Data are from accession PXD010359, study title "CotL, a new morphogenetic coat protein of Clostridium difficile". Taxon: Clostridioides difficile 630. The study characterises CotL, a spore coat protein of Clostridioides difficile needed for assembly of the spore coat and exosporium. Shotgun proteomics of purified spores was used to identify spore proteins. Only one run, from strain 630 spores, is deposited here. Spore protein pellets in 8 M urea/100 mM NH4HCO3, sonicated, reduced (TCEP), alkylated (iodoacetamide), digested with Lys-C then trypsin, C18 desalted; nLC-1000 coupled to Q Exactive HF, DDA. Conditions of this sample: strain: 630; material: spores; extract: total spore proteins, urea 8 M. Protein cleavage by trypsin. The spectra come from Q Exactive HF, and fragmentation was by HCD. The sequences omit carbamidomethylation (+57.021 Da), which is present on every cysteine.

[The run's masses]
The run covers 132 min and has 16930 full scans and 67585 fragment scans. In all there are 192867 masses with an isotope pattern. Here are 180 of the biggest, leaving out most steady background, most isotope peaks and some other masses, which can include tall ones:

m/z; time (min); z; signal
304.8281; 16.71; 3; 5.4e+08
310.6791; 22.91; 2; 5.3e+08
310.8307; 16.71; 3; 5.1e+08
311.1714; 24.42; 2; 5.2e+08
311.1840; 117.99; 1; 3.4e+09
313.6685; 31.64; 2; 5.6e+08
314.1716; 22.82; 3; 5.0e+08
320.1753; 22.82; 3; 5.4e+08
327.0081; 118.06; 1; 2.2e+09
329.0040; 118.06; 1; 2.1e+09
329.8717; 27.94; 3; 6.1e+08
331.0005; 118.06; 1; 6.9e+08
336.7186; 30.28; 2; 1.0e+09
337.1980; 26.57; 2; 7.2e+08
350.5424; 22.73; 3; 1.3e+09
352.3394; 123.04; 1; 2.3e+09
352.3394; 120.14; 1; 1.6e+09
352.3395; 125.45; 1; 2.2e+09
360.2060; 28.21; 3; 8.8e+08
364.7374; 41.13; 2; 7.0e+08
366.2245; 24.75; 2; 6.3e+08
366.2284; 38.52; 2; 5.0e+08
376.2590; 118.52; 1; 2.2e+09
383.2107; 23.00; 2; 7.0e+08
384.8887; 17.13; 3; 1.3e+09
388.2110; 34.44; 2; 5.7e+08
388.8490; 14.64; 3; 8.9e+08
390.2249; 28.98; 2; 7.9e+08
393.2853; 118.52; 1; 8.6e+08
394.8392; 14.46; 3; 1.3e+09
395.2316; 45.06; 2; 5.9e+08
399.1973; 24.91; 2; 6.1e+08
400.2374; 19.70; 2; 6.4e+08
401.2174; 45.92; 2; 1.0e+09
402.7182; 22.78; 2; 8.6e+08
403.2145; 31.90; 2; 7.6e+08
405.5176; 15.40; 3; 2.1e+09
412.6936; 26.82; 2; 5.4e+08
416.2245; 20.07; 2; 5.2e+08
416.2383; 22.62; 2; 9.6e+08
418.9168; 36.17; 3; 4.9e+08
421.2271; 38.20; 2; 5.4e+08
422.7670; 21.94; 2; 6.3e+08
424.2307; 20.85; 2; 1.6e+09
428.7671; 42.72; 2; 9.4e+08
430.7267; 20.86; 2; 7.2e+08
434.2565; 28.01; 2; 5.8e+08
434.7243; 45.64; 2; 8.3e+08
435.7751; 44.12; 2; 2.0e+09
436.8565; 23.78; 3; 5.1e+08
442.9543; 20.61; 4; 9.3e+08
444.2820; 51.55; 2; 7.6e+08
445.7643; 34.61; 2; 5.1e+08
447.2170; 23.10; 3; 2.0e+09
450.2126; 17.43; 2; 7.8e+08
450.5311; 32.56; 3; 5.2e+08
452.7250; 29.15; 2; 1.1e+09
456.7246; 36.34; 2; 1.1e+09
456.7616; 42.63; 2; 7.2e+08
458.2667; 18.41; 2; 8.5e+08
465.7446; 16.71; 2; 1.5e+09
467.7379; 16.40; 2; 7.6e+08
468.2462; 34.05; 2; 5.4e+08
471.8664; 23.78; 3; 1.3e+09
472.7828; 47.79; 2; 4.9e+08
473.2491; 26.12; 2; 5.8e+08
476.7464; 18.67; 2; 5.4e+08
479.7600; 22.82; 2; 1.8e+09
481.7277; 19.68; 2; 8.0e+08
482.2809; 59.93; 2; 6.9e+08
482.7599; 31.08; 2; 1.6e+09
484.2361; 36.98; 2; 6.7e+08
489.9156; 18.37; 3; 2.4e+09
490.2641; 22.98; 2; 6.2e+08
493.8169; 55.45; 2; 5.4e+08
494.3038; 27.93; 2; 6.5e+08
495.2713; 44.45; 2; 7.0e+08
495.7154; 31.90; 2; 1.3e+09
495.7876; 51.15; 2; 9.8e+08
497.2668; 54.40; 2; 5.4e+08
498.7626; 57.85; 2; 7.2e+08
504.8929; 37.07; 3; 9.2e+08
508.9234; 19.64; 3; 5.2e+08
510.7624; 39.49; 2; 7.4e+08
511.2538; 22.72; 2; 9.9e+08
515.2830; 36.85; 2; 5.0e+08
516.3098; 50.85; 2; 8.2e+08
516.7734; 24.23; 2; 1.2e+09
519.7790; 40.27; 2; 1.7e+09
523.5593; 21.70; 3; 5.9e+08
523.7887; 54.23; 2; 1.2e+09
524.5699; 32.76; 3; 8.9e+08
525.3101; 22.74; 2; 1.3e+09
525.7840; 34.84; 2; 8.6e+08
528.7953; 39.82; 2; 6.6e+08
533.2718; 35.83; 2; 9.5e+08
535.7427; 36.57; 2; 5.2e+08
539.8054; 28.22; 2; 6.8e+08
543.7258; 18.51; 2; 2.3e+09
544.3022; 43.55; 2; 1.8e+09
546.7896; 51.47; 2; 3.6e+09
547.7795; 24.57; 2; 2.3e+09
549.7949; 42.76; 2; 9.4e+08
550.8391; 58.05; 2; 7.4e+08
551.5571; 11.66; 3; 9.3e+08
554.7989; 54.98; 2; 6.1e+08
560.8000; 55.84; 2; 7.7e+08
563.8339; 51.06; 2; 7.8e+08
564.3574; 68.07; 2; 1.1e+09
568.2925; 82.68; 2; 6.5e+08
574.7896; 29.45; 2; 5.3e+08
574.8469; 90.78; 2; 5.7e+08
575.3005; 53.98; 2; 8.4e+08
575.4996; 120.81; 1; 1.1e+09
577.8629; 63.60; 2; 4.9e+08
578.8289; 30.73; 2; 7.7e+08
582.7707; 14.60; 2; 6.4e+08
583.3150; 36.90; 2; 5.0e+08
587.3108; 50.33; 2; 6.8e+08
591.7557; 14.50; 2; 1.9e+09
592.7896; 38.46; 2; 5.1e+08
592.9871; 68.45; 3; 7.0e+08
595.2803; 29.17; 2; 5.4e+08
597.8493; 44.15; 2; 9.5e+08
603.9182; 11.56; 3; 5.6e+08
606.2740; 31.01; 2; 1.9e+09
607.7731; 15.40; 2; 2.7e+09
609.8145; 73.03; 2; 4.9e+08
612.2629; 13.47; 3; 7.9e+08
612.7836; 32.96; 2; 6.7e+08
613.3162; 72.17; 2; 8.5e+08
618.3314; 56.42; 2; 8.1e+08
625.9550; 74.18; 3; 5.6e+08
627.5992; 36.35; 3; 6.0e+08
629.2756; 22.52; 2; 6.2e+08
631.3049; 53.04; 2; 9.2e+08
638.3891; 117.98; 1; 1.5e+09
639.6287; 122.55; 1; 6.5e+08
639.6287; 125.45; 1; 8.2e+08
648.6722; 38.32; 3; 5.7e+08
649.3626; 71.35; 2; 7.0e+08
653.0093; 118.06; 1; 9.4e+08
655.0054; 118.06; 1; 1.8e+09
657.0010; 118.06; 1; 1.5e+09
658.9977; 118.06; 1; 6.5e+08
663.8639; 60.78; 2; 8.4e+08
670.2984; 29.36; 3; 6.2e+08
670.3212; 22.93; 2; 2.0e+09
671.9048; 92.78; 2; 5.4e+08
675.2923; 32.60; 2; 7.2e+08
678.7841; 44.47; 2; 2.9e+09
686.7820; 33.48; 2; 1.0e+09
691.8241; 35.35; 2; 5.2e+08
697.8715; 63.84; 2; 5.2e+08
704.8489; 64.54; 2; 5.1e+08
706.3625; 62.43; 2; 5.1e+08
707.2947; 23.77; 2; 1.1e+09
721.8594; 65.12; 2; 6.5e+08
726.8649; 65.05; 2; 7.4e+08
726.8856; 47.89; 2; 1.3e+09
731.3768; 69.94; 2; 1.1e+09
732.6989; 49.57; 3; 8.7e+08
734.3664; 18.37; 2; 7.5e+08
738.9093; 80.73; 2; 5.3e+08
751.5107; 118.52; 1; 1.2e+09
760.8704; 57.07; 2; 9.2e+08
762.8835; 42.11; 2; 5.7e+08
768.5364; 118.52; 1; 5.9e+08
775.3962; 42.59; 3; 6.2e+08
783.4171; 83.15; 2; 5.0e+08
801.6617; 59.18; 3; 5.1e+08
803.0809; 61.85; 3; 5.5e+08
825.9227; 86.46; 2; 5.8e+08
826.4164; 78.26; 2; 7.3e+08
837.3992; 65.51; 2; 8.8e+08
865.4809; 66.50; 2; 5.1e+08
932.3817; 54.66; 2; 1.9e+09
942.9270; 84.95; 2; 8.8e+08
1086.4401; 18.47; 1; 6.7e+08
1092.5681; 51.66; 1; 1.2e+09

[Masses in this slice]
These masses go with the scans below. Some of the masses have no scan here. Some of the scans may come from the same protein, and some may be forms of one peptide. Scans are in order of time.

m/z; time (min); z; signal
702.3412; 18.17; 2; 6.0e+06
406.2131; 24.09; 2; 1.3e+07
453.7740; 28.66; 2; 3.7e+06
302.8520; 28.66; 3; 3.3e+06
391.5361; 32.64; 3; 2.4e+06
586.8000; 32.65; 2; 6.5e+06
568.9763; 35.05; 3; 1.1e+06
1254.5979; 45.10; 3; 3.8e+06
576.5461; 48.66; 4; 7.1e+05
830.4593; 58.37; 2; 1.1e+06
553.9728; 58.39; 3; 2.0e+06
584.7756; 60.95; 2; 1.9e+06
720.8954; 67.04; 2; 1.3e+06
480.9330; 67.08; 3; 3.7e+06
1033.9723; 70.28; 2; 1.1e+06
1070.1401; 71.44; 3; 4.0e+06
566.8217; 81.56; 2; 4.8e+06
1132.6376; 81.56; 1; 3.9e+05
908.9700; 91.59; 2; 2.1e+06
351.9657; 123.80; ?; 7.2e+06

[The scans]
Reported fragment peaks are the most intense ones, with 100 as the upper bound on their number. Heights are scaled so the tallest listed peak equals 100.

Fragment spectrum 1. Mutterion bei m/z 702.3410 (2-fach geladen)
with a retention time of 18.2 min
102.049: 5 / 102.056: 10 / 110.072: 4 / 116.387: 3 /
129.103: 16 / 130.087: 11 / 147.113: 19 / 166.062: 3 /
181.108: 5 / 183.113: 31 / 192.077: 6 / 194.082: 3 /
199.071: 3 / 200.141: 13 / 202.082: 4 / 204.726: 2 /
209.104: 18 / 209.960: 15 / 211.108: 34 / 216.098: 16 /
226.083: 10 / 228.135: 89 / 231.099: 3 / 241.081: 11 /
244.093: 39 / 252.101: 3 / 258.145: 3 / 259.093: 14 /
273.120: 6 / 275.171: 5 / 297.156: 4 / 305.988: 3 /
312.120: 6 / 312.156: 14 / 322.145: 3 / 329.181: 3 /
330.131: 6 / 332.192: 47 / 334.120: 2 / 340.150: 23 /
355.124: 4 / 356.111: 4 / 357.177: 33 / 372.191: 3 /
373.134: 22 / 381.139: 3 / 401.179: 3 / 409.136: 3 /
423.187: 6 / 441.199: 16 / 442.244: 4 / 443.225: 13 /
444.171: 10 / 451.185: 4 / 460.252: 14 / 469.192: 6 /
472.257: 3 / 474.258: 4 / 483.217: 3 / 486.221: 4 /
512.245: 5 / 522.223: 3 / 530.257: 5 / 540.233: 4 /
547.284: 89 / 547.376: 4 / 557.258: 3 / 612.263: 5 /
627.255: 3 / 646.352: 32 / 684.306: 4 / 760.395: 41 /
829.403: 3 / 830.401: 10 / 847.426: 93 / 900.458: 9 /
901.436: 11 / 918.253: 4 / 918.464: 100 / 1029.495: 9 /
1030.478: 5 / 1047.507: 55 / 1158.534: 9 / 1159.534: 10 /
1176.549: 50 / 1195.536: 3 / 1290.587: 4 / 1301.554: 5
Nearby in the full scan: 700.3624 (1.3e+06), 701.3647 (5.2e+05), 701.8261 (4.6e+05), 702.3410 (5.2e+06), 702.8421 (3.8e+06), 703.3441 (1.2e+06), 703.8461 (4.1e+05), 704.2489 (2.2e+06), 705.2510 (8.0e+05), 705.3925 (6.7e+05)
Top hit: LNEEASNVSQGQK, 0.99
Fragment ions:
* 102.056 = E immonium
* 129.103 = y1-H2O+
* 130.087 = y1-NH3+
* 147.113 = y1+
* 200.141 = a2+
* 202.082 = int SN
* 211.108 = b2-NH3+
* 216.098 = int SQ
* 226.083 = int NE-H2O
* 228.135 = b2+
* 231.099 = int EE-CO
* 241.081 = int EE-H2O
* 244.093 = int NE
* 258.145 = y2-NH3+
* 259.093 = int EE
* 273.120 = int ASN
* 275.171 = y2+
* 312.120 = int EEA-H2O
* 329.181 = a3+
* 330.131 = int EEA
* 332.192 = y3+
* 340.150 = b3-NH3+
* 355.124 = int NEE-H2O
* 357.177 = b3+
* 372.191 = y7-NH3++
* 373.134 = int NEE
* 401.179 = int SQGQ
* 442.244 = y4-H2O+
* 443.225 = y4-NH3+
* 444.171 = int NEEA
* 460.252 = y4+
* 469.192 = b4-NH3+
* 486.221 = b4+
* 530.257 = y5-NH3+
* 540.233 = b5-NH3+
* 547.284 = y5+
* 557.258 = b5+
* 646.352 = y6+
* 760.395 = y7+
* 830.401 = y8-NH3+
* 847.426 = y8+
* 900.458 = y9-H2O+
* 901.436 = y9-NH3+
* 918.464 = y9+
* 1029.495 = y10-H2O+
* 1030.478 = y10-NH3+
* 1047.507 = y10+
* 1158.534 = y11-H2O+
* 1159.534 = y11-NH3+
* 1176.549 = y11+
* 1290.587 = y12+

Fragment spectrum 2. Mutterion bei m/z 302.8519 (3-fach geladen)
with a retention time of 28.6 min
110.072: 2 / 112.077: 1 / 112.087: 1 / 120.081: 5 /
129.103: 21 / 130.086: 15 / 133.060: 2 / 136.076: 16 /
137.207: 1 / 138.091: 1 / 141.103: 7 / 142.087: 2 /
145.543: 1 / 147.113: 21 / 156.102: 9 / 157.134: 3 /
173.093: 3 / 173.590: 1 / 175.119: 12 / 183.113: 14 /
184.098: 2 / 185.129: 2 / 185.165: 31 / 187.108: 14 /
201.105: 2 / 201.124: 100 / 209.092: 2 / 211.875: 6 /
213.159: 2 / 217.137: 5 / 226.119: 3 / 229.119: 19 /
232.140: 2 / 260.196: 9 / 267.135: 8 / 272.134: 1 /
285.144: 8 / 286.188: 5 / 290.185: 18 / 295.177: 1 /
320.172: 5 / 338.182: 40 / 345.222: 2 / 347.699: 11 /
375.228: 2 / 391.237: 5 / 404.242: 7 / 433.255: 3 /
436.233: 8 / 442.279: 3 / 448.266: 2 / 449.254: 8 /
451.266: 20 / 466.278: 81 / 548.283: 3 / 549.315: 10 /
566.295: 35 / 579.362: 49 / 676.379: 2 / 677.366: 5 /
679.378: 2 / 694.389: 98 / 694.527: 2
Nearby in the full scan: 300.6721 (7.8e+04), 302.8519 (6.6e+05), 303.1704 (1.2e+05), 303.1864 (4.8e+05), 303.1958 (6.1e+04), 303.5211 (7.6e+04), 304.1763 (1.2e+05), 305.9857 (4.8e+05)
Top hit: VIDIYRK, 0.99
Fragment ions:
* 112.087 = R-NH3 immonium
* 129.103 = y1-H2O+
* 130.086 = y1-NH3+
* 136.076 = Y immonium
* 147.113 = y1+
* 185.165 = a2+
* 201.124 = int ID-CO
* 213.159 = b2+
* 229.119 = int ID
* 286.188 = y2-NH3+
* 290.185 = y4++
* 320.172 = int YR
* 347.699 = y5++
* 404.242 = y6++
* 433.255 = int IYR
* 448.266 = y3-H2O+
* 449.254 = y3-NH3+
* 466.278 = y3+
* 548.283 = int DIYR
* 579.362 = y4+
* 676.379 = y5-H2O+
* 677.366 = y5-NH3+
* 694.389 = y5+

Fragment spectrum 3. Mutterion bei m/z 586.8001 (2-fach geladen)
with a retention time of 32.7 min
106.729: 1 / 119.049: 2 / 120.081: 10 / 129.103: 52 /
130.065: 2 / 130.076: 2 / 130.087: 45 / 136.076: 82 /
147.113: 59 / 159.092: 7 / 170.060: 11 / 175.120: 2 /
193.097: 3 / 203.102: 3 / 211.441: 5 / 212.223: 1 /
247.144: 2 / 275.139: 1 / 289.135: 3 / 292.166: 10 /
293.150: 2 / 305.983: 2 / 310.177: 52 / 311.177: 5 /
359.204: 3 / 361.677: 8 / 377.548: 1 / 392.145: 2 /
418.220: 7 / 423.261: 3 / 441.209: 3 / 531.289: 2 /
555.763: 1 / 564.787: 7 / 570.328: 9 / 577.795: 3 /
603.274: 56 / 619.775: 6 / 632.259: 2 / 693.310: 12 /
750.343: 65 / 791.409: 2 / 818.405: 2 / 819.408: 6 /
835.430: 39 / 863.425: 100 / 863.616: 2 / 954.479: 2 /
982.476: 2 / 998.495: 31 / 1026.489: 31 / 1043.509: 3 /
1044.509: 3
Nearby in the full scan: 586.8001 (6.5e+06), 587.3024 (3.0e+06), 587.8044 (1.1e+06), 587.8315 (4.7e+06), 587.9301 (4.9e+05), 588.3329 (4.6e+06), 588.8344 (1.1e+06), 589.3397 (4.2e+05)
Top hit: TTREDFLYK, 0.99
Fragment ions:
* 120.081 = F immonium
* 129.103 = y1-H2O+
* 130.087 = y1-NH3+
* 136.076 = Y immonium
* 147.113 = y1+
* 203.102 = b2+
* 292.166 = y2-H2O+
* 293.150 = y2-NH3+
* 310.177 = y2+
* 359.204 = b3+
* 392.145 = int EDF
* 423.261 = y3+
* 570.328 = y4+
* 577.795 = precursor-H2O++
* 603.274 = b5+
* 750.343 = b6+
* 835.430 = a7+
* 863.425 = b7+
* 998.495 = a8+
* 1026.489 = b8+

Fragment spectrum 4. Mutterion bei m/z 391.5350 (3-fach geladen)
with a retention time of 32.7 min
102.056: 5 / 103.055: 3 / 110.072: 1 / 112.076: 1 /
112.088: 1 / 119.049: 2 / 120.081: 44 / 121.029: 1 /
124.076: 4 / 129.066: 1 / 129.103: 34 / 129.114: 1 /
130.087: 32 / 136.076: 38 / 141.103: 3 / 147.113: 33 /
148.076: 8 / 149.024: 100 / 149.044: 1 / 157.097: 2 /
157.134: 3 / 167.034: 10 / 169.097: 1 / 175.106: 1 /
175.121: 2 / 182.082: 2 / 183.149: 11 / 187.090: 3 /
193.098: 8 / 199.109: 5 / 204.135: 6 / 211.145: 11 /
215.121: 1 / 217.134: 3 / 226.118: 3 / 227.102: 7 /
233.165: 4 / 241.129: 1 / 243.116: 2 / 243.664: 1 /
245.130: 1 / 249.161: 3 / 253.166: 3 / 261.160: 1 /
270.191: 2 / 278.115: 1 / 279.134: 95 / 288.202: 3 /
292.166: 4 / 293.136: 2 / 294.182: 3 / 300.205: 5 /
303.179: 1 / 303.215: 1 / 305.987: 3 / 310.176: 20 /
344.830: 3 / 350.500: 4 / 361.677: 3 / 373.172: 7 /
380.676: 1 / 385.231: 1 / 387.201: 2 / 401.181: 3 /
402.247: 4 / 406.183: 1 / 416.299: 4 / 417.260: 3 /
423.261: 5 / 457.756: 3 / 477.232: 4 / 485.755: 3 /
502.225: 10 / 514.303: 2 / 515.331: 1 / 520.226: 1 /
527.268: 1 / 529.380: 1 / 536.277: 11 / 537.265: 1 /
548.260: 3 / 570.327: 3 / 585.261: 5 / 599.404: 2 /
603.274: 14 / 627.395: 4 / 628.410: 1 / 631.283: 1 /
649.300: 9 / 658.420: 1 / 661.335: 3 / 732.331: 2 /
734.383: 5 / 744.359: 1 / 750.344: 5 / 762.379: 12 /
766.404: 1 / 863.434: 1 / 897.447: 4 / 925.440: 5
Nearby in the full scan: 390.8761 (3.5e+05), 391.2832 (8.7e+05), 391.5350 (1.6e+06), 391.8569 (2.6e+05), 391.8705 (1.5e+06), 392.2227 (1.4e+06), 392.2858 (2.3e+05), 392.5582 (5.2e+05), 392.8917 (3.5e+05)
The same neutral mass as scan 3, at another charge and at about the same time. Shared peaks include that scan's b5+, b6+, b7+, y1+, y2+, y3+ and y4+.
Top hit: TTREDFLYK, 0.99
Fragment ions:
* 102.056 = E immonium
* 112.088 = R-NH3 immonium
* 120.081 = F immonium
* 129.103 = y1-H2O+
* 129.114 = R immonium
* 130.087 = y1-NH3+
* 136.076 = Y immonium
* 147.113 = y1+
* 175.106 = a2+
* 292.166 = y2-H2O+
* 293.136 = b5-H2O++
* 310.176 = y2+
* 387.201 = int TRE
* 401.181 = int RED
* 423.261 = y3+
* 485.755 = y7++
* 502.225 = int TRED
* 527.268 = y8-H2O++
* 536.277 = y8++
* 570.327 = y4+
* 585.261 = b5-H2O+
* 603.274 = b5+
* 732.331 = b6-H2O+
* 750.344 = b6+
* 863.434 = b7+

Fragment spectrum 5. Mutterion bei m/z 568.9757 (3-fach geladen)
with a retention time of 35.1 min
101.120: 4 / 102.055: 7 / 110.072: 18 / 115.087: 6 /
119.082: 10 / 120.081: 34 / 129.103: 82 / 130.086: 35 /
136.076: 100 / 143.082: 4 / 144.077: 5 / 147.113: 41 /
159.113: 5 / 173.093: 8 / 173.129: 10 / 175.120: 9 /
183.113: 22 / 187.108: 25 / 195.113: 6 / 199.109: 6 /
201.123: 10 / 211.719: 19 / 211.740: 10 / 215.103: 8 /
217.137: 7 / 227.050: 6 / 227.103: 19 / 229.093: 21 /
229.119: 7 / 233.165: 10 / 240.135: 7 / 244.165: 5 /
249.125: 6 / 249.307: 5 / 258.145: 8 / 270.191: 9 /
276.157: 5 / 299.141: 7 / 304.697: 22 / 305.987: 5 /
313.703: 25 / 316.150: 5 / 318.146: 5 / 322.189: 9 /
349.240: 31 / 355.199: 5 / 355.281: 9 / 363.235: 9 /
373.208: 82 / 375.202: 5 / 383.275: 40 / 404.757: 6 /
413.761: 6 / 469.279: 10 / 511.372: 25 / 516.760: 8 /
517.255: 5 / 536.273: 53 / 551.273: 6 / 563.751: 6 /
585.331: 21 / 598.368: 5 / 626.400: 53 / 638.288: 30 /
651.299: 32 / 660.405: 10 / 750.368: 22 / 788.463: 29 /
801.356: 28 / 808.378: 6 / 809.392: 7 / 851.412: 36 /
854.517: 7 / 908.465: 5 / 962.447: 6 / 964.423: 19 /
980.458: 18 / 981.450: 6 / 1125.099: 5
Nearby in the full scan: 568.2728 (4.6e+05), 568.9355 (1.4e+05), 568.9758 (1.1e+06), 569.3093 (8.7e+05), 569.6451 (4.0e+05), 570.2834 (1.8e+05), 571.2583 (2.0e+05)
Top hit: RIIKDVETVDYPEK, 0.99
Fragment ions:
* 102.055 = E immonium
* 129.103 = y1-H2O+
* 130.086 = y1-NH3+
* 136.076 = Y immonium
* 147.113 = y1+
* 173.129 = int TV-CO
* 183.113 = int TV-H2O
* 187.108 = y3++
* 199.109 = int PE-CO
* 201.123 = int TV
* 215.103 = int DV
* 227.103 = int PE
* 229.119 = int VE
* 258.145 = y2-H2O+
* 270.191 = b2+
* 276.157 = y2+
* 304.697 = b5-H2O++
* 313.703 = b5++
* 316.150 = int TVD
* 355.199 = y3-H2O+
* 355.281 = a3+
* 363.235 = b6++
* 373.208 = y3+
* 383.275 = b3+
* 469.279 = b8-H2O++
* 511.372 = b4+
* 536.273 = y4+
* 585.331 = b10++
* 626.400 = b5+
* 651.299 = y5+
* 750.368 = y6+
* 851.412 = y7+
* 854.517 = b7+
* 962.447 = y8-H2O+
* 980.458 = y8+

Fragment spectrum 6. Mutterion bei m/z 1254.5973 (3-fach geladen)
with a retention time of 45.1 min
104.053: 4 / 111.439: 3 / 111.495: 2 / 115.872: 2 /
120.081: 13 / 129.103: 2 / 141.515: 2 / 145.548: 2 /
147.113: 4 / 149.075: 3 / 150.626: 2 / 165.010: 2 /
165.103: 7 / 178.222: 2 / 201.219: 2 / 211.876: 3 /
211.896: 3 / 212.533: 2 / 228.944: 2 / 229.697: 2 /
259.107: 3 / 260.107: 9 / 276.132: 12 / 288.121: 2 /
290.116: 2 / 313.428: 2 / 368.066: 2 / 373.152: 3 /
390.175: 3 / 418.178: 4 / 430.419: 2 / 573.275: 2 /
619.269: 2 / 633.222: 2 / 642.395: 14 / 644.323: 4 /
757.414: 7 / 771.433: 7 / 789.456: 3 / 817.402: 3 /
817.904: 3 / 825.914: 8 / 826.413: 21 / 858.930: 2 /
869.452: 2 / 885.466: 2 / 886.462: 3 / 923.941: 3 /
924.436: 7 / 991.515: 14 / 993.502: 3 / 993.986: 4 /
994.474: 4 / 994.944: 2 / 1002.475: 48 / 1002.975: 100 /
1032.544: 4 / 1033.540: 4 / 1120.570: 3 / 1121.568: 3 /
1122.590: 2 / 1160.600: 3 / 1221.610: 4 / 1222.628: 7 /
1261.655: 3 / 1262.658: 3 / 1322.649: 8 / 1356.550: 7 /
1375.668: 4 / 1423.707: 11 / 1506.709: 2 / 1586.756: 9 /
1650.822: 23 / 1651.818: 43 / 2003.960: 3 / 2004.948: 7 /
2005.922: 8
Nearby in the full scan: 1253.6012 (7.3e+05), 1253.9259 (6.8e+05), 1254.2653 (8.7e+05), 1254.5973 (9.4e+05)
Top hit: no reliable match

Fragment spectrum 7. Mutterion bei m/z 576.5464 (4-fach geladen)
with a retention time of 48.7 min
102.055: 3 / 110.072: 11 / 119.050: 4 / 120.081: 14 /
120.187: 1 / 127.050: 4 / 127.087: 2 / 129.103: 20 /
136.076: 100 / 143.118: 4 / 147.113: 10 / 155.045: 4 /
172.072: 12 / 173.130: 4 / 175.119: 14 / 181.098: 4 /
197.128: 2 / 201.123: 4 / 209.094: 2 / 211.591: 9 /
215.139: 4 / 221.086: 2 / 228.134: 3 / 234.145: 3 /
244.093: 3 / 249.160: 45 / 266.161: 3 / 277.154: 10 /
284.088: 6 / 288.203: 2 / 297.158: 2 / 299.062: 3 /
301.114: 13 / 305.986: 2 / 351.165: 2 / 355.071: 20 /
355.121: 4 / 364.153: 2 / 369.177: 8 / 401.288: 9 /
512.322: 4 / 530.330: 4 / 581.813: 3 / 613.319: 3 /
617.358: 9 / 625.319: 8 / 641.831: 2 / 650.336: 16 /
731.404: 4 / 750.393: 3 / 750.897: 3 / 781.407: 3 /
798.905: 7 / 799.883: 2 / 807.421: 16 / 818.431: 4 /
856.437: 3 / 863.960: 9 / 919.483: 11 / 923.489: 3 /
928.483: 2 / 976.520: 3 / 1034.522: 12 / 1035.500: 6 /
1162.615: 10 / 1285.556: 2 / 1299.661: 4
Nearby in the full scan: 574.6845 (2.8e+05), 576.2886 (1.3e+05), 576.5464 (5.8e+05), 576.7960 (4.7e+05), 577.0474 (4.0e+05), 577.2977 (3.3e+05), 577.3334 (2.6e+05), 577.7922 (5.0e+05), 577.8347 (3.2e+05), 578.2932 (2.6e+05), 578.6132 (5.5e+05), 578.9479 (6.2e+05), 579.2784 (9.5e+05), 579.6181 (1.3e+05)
Top hit: YLGNEINSIHKDTSNSELIR, 0.99
Fragment ions:
* 102.055 = E immonium
* 110.072 = H immonium
* 136.076 = Y immonium
* 172.072 = int GN
* 173.130 = int SI-CO
* 175.119 = y1+
* 201.123 = int SI
* 228.134 = int IN
* 244.093 = int NE
* 249.160 = a2+
* 266.161 = int HK
* 277.154 = b2+
* 288.203 = y2+
* 301.114 = int GNE
* 401.288 = y3+
* 512.322 = y4-H2O+
* 530.330 = y4+
* 581.813 = y10++
* 617.358 = y5+
* 641.831 = y11-NH3++
* 650.336 = y11++
* 731.404 = y6+
* 750.393 = y13++
* 750.897 = y13++ M+1
* 798.905 = y14-NH3++
* 807.421 = y14++
* 818.431 = y7+
* 863.960 = y15++
* 919.483 = y8+
* 928.483 = y16++
* 1034.522 = y9+
* 1162.615 = y10+
* 1299.661 = y11+

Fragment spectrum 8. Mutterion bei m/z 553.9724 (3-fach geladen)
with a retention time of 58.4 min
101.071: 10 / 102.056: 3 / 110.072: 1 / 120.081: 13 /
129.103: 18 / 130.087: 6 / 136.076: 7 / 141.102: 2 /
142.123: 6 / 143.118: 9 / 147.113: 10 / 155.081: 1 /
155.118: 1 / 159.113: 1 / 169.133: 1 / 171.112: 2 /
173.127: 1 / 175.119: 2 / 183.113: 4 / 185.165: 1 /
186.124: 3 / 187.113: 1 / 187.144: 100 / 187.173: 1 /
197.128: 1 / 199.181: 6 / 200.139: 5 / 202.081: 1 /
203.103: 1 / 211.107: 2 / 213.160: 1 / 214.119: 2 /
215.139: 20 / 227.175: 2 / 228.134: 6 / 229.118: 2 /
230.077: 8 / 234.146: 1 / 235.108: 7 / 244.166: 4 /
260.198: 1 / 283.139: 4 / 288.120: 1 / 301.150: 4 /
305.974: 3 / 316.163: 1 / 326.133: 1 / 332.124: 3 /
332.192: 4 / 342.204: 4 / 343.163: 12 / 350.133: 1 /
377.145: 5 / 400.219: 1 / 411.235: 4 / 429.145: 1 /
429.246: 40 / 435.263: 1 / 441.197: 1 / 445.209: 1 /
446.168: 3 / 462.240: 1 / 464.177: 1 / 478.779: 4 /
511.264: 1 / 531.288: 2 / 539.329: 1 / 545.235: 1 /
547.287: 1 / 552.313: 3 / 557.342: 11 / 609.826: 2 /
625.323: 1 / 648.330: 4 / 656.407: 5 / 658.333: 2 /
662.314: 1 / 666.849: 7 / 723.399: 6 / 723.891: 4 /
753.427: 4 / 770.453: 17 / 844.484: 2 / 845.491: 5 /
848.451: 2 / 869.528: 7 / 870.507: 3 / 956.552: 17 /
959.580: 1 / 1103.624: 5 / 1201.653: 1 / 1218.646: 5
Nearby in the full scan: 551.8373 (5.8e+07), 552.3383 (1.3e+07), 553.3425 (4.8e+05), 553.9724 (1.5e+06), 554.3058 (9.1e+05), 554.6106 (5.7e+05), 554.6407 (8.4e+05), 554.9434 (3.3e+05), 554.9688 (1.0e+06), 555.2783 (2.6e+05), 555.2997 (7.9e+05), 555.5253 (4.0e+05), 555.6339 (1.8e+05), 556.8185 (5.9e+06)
Top hit: TIINDFSVNVKPGQK, 0.99
Fragment ions:
* 101.071 = Q immonium
* 120.081 = F immonium
* 129.103 = y1-H2O+
* 130.087 = y1-NH3+
* 147.113 = y1+
* 155.081 = int PG
* 186.124 = int VN-CO
* 187.144 = a2+
* 197.128 = b2-H2O+
* 199.181 = int II-CO
* 200.139 = int IN-CO
* 202.081 = int ND-CO
* 214.119 = int VN
* 215.139 = b2+
* 227.175 = int II
* 228.134 = int IN
* 230.077 = int ND
* 235.108 = int FS
* 283.139 = int PGQ
* 301.150 = int SVN
* 332.124 = int DFS-H2O
* 332.192 = y3+
* 343.163 = int IND
* 350.133 = int DFS
* 377.145 = int NDF
* 400.219 = int SVNV
* 411.235 = y4-H2O+
* 429.246 = y4+
* 435.263 = y8++
* 464.177 = int NDFS
* 478.779 = y9++
* 552.313 = y10++
* 557.342 = y5+
* 609.826 = y11++
* 656.407 = y6+
* 658.333 = y12-NH3++
* 666.849 = y12++
* 723.399 = y13++
* 753.427 = y7-NH3+
* 770.453 = y7+
* 869.528 = y8+
* 956.552 = y9+
* 1103.624 = y10+
* 1218.646 = y11+

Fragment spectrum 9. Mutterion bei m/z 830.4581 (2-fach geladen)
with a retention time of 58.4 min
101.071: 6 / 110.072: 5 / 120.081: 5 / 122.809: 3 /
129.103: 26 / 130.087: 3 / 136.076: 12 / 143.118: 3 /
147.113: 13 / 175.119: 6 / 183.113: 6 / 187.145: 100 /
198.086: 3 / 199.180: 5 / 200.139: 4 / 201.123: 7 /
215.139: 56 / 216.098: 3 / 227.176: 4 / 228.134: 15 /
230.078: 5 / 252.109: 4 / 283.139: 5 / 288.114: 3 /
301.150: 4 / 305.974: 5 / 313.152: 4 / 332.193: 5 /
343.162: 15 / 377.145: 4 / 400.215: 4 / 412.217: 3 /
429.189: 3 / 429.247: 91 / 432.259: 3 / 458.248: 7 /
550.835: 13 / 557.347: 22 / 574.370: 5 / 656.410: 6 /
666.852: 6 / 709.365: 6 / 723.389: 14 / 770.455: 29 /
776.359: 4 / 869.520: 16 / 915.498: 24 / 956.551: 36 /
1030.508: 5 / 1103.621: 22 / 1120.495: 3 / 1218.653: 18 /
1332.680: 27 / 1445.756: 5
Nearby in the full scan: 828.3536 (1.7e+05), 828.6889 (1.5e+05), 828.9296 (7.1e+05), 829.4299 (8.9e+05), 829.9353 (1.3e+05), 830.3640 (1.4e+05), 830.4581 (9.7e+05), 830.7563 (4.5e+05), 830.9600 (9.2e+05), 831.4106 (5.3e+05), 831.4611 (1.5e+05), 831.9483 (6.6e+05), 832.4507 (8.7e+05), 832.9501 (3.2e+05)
The same neutral mass as scan 8, in a different charge state and at about the same time. The peaks in common include scan 8's y6+, y7+, y8+, y9+, y10+, y11+, y12++ and y13++.
Top hit: TIINDFSVNVKPGQK, 0.99
Fragment ions:
* 101.071 = Q immonium
* 120.081 = F immonium
* 129.103 = y1-H2O+
* 130.087 = y1-NH3+
* 147.113 = y1+
* 187.145 = a2+
* 199.180 = int II-CO
* 200.139 = int IN-CO
* 215.139 = b2+
* 227.176 = int II
* 228.134 = int IN
* 230.078 = int ND
* 283.139 = int PGQ
* 301.150 = int SVN
* 332.193 = y3+
* 343.162 = int IND
* 377.145 = int NDF
* 412.217 = y4-NH3+
* 429.247 = y4+
* 557.347 = y5+
* 656.410 = y6+
* 666.852 = y12++
* 723.389 = y13++
* 770.455 = y7+
* 869.520 = y8+
* 956.551 = y9+
* 1103.621 = y10+
* 1218.653 = y11+
* 1332.680 = y12+
* 1445.756 = y13+

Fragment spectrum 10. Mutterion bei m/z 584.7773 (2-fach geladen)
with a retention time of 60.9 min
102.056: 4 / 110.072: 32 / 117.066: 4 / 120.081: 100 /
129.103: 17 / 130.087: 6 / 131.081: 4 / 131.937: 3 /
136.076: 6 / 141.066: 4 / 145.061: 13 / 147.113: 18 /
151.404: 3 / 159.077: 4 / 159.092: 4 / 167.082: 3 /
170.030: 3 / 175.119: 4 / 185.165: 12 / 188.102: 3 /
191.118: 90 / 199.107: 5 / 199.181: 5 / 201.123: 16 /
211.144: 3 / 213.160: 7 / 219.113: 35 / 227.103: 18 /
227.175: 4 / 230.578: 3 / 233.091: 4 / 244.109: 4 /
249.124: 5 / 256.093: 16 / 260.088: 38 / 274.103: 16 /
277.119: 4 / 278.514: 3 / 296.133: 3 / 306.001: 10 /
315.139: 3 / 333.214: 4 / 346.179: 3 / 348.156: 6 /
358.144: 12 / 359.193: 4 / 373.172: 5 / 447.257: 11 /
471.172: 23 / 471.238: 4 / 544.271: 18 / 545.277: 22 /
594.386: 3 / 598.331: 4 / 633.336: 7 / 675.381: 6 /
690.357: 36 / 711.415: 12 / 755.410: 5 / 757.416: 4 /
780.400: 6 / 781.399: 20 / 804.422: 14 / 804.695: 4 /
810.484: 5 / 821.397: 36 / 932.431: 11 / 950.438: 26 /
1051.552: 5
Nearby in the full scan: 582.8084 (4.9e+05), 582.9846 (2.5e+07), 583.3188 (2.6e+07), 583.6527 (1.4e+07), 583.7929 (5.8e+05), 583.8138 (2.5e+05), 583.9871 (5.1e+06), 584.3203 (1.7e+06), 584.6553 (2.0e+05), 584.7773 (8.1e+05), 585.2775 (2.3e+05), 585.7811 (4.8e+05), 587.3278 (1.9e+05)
Top hit: AFEMGWNSVK, 0.99
Fragment ions:
* 102.056 = E immonium
* 120.081 = F immonium
* 129.103 = y1-H2O+
* 130.087 = y1-NH3+
* 147.113 = y1+
* 159.092 = W immonium
* 191.118 = a2+
* 219.113 = b2+
* 244.109 = int GW
* 249.124 = int FE-CO
* 277.119 = int FE
* 333.214 = y3+
* 348.156 = b3+
* 447.257 = y4+
* 633.336 = y5+
* 690.357 = y6+
* 821.397 = y7+
* 932.431 = y8-H2O+
* 950.438 = y8+

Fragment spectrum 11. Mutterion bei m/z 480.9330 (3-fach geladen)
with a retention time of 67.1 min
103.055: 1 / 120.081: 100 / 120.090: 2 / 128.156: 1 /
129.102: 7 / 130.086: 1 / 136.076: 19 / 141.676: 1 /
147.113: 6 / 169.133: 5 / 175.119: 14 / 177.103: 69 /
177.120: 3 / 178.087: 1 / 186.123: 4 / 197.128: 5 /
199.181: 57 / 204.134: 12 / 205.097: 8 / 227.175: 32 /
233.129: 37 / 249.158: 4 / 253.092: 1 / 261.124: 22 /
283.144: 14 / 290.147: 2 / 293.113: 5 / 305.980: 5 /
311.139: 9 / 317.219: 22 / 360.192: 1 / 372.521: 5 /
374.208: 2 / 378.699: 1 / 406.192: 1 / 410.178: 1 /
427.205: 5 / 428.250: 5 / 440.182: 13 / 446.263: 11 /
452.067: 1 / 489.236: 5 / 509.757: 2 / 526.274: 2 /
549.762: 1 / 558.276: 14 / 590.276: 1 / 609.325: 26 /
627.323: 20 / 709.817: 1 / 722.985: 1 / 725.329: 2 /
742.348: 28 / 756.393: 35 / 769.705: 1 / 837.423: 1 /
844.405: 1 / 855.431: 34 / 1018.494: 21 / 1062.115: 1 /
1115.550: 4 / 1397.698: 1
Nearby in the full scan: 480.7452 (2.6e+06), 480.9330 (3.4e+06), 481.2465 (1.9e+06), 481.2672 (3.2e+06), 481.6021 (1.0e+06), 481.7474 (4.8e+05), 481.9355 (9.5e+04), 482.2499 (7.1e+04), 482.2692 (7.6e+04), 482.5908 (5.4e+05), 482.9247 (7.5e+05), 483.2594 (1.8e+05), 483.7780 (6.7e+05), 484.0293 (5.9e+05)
Top hit: LIVPYIDTVHDR, 0.99
Fragment ions:
* 136.076 = Y immonium
* 175.119 = y1+
* 199.181 = a2+
* 227.175 = b2+
* 290.147 = y2+
* 360.192 = int VPY
* 372.521 = y9+++
* 374.208 = int PYI
* 410.178 = y3-NH3+
* 427.205 = y3+
* 489.236 = int PYID
* 509.757 = y8++
* 526.274 = y4+
* 549.762 = y9-NH3++
* 558.276 = y9++
* 627.323 = y5+
* 725.329 = y6-NH3+
* 742.348 = y6+
* 837.423 = y7-H2O+
* 855.431 = y7+
* 1018.494 = y8+
* 1115.550 = y9+
Probable co-eluting peptide: GFFYELGK, charge 2, m/z 480.75; its peaks: y1+ 147.113, y2+ 204.134, b2+ 205.097, y3+ 317.219, y4+ 446.263, y5+ 609.325, y6+ 756.393

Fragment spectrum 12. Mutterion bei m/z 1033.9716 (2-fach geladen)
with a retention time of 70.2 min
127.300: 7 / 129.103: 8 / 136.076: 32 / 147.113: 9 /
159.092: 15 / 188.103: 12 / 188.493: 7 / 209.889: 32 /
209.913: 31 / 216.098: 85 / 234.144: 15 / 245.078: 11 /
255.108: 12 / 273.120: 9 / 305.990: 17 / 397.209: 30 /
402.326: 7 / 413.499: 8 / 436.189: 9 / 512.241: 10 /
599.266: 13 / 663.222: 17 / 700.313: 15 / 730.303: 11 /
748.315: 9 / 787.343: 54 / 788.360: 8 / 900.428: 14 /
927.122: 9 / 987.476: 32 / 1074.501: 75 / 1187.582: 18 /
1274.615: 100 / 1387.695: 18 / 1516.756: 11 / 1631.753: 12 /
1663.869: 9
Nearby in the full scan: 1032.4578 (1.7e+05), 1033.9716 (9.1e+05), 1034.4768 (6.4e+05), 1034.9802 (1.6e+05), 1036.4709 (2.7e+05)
Top hit: NTGYDEISLSSLSTSDYSK, 0.99
Fragment ions:
* 129.103 = y1-H2O+
* 136.076 = Y immonium
* 147.113 = y1+
* 188.103 = a2+
* 216.098 = b2+
* 234.144 = y2+
* 245.078 = int DE
* 255.108 = b3-H2O+
* 273.120 = b3+
* 397.209 = y3+
* 436.189 = b4+
* 512.241 = y4+
* 599.266 = y5+
* 663.222 = b6-NH3+
* 700.313 = y6+
* 787.343 = y7+
* 900.428 = y8+
* 987.476 = y9+
* 1074.501 = y10+
* 1187.582 = y11+
* 1274.615 = y12+
* 1387.695 = y13+
* 1516.756 = y14+
* 1631.753 = y15+

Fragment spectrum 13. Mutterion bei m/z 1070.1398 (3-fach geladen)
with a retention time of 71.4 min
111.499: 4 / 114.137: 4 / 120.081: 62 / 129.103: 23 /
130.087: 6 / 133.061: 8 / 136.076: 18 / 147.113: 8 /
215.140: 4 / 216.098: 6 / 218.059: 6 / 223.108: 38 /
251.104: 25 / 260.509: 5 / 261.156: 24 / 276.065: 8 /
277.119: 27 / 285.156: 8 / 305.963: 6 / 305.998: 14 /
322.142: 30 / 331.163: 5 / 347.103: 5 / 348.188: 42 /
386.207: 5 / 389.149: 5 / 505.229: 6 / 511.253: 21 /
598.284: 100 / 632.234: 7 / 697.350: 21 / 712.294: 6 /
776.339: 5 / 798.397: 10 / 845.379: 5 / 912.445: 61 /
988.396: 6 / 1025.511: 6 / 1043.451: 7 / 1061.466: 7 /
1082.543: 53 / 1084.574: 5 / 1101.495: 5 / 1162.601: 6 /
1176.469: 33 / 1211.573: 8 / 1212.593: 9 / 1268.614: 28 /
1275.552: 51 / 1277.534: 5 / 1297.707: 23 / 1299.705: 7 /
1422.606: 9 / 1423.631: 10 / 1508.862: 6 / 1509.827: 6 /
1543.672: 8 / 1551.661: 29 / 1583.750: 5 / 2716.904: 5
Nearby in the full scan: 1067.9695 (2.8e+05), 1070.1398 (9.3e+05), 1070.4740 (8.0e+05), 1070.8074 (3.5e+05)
Top hit: no reliable match

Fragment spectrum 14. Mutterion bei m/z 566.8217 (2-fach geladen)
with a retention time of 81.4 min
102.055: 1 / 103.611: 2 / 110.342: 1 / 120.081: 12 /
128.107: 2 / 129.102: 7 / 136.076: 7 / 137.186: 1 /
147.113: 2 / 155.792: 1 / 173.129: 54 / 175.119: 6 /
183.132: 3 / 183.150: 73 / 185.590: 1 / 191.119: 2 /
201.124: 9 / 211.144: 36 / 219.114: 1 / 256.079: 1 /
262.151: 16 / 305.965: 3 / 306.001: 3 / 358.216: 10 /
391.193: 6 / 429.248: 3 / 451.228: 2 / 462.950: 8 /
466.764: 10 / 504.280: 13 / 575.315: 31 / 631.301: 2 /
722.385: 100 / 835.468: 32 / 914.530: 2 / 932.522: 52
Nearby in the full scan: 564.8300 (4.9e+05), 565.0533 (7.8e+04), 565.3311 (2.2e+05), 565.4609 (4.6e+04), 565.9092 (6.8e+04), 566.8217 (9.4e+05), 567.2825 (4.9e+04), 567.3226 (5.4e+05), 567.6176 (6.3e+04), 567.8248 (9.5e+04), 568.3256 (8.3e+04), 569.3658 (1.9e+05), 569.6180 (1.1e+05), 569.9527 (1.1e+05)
Top hit: SIPLFALESR, 0.99
Fragment ions:
* 102.055 = E immonium
* 120.081 = F immonium
* 173.129 = a2+
* 175.119 = y1+
* 183.150 = int IP-CO
* 191.119 = int FA-CO
* 201.124 = b2+
* 211.144 = int IP
* 219.114 = int FA
* 262.151 = y2+
* 358.216 = int PLF
* 391.193 = y3+
* 429.248 = int PLFA
* 466.764 = y8++
* 504.280 = y4+
* 575.315 = y5+
* 722.385 = y6+
* 835.468 = y7+
* 932.522 = y8+

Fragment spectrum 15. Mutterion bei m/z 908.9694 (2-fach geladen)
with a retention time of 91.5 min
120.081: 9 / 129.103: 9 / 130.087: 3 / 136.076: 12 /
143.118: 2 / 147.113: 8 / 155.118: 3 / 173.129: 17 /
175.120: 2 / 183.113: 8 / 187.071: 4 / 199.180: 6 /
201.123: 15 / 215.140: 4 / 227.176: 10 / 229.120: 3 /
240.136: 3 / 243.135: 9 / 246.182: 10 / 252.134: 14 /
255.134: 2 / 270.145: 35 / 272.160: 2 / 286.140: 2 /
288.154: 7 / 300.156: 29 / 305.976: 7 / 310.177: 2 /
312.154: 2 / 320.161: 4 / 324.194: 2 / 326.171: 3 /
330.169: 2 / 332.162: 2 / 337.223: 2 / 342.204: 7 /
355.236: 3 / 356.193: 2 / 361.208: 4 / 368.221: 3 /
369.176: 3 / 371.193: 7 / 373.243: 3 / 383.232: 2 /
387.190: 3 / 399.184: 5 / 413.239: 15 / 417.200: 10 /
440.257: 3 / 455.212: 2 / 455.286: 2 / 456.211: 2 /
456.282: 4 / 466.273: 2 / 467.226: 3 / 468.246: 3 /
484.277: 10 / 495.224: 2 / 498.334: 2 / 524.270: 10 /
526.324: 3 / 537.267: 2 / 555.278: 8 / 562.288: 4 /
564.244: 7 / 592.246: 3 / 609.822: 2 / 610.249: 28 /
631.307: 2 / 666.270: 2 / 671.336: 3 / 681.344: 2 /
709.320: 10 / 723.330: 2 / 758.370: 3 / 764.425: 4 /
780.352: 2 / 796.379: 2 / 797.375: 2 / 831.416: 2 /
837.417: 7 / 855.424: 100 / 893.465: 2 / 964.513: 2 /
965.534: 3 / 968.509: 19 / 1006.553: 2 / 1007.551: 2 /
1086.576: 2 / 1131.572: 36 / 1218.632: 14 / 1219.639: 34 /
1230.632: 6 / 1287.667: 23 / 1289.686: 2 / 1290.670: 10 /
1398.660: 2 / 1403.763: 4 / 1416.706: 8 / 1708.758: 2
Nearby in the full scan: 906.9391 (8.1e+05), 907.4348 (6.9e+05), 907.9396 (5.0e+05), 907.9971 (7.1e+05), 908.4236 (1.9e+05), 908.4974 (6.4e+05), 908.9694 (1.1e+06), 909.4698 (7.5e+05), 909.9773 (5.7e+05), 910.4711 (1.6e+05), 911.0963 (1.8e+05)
Top hit: ISSIEGVYIPSFYDVK, 0.99
Fragment ions:
* 120.081 = F immonium
* 129.103 = y1-H2O+
* 130.087 = y1-NH3+
* 136.076 = Y immonium
* 147.113 = y1+
* 173.129 = a2+
* 183.113 = b2-H2O+
* 187.071 = int EG
* 201.123 = b2+
* 215.140 = int IE-CO
* 243.135 = int IE
* 246.182 = y2+
* 270.145 = b3-H2O+
* 286.140 = int EGV
* 288.154 = b3+
* 300.156 = int IEG
* 312.154 = int SIE-H2O
* 320.161 = int GVY
* 330.169 = int SIE
* 332.162 = int PSF
* 361.208 = y3+
* 383.232 = b4-H2O+
* 387.190 = int SIEG
* 417.200 = int SSIE
* 495.224 = int PSFY
* 524.270 = y4+
* 610.249 = int PSFYD
* 671.336 = y5+
* 709.320 = int PSFYDV
* 758.370 = y6+
* 831.416 = b8-H2O+
* 837.417 = y7-H2O+
* 855.424 = y7+
* 968.509 = y8+
* 1131.572 = y9+
* 1230.632 = y10+
* 1287.667 = y11+
* 1416.706 = y12+

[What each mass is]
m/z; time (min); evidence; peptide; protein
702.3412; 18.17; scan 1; LNEEASNVSQGQK; ABC-type transport system, multidrug-family ATP-binding/permease (Q185Z8)
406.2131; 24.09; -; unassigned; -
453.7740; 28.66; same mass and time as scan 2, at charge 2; VIDIYRK; Radical SAM-superfamily protein (Q18B18)
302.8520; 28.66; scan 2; VIDIYRK; Radical SAM-superfamily protein (Q18B18)
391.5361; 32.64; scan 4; TTREDFLYK; Radical SAM-superfamily protein (Q18B18)
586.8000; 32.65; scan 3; TTREDFLYK; Radical SAM-superfamily protein (Q18B18)
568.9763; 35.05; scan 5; RIIKDVETVDYPEK; Radical SAM-superfamily protein (Q18B18)
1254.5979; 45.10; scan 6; unassigned; -
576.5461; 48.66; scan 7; YLGNEINSIHKDTSNSELIR; Radical SAM-superfamily protein (Q18B18)
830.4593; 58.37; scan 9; TIINDFSVNVKPGQK; ABC-type transport system, multidrug-family ATP-binding/permease (Q185Z8)
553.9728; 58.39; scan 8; TIINDFSVNVKPGQK; ABC-type transport system, multidrug-family ATP-binding/permease (Q185Z8)
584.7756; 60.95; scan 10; AFEMGWNSVK; Radical SAM-superfamily protein (Q18B18)
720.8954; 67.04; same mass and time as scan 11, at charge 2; LIVPYIDTVHDR; Radical SAM-superfamily protein (Q18B18)
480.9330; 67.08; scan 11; LIVPYIDTVHDR; Radical SAM-superfamily protein (Q18B18)
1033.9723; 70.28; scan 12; NTGYDEISLSSLSTSDYSK; Radical SAM-superfamily protein (Q18B18)
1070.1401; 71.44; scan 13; unassigned; -
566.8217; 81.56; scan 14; SIPLFALESR; Radical SAM-superfamily protein (Q18B18)
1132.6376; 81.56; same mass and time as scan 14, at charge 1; SIPLFALESR; Radical SAM-superfamily protein (Q18B18)
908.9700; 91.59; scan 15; ISSIEGVYIPSFYDVK; Radical SAM-superfamily protein (Q18B18)
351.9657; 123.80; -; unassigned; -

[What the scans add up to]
- Scans 1, 8 and 9: 2 peptides of ABC-type transport system, multidrug-family ATP-binding/permease (CD630_22100, Q185Z8). These scans cover residues 382-396 and 498-510 of its 610 residues.
- Scans 2, 3, 4, 5, 7, 10, 11, 12, 14 and 15: 9 peptides of Radical SAM-superfamily protein (CD630_11580, Q18B18). These scans cover residues 19-38, 89-98, 187-211, 235-260, 303-321, 397-406 and 431-437 of its 614 residues.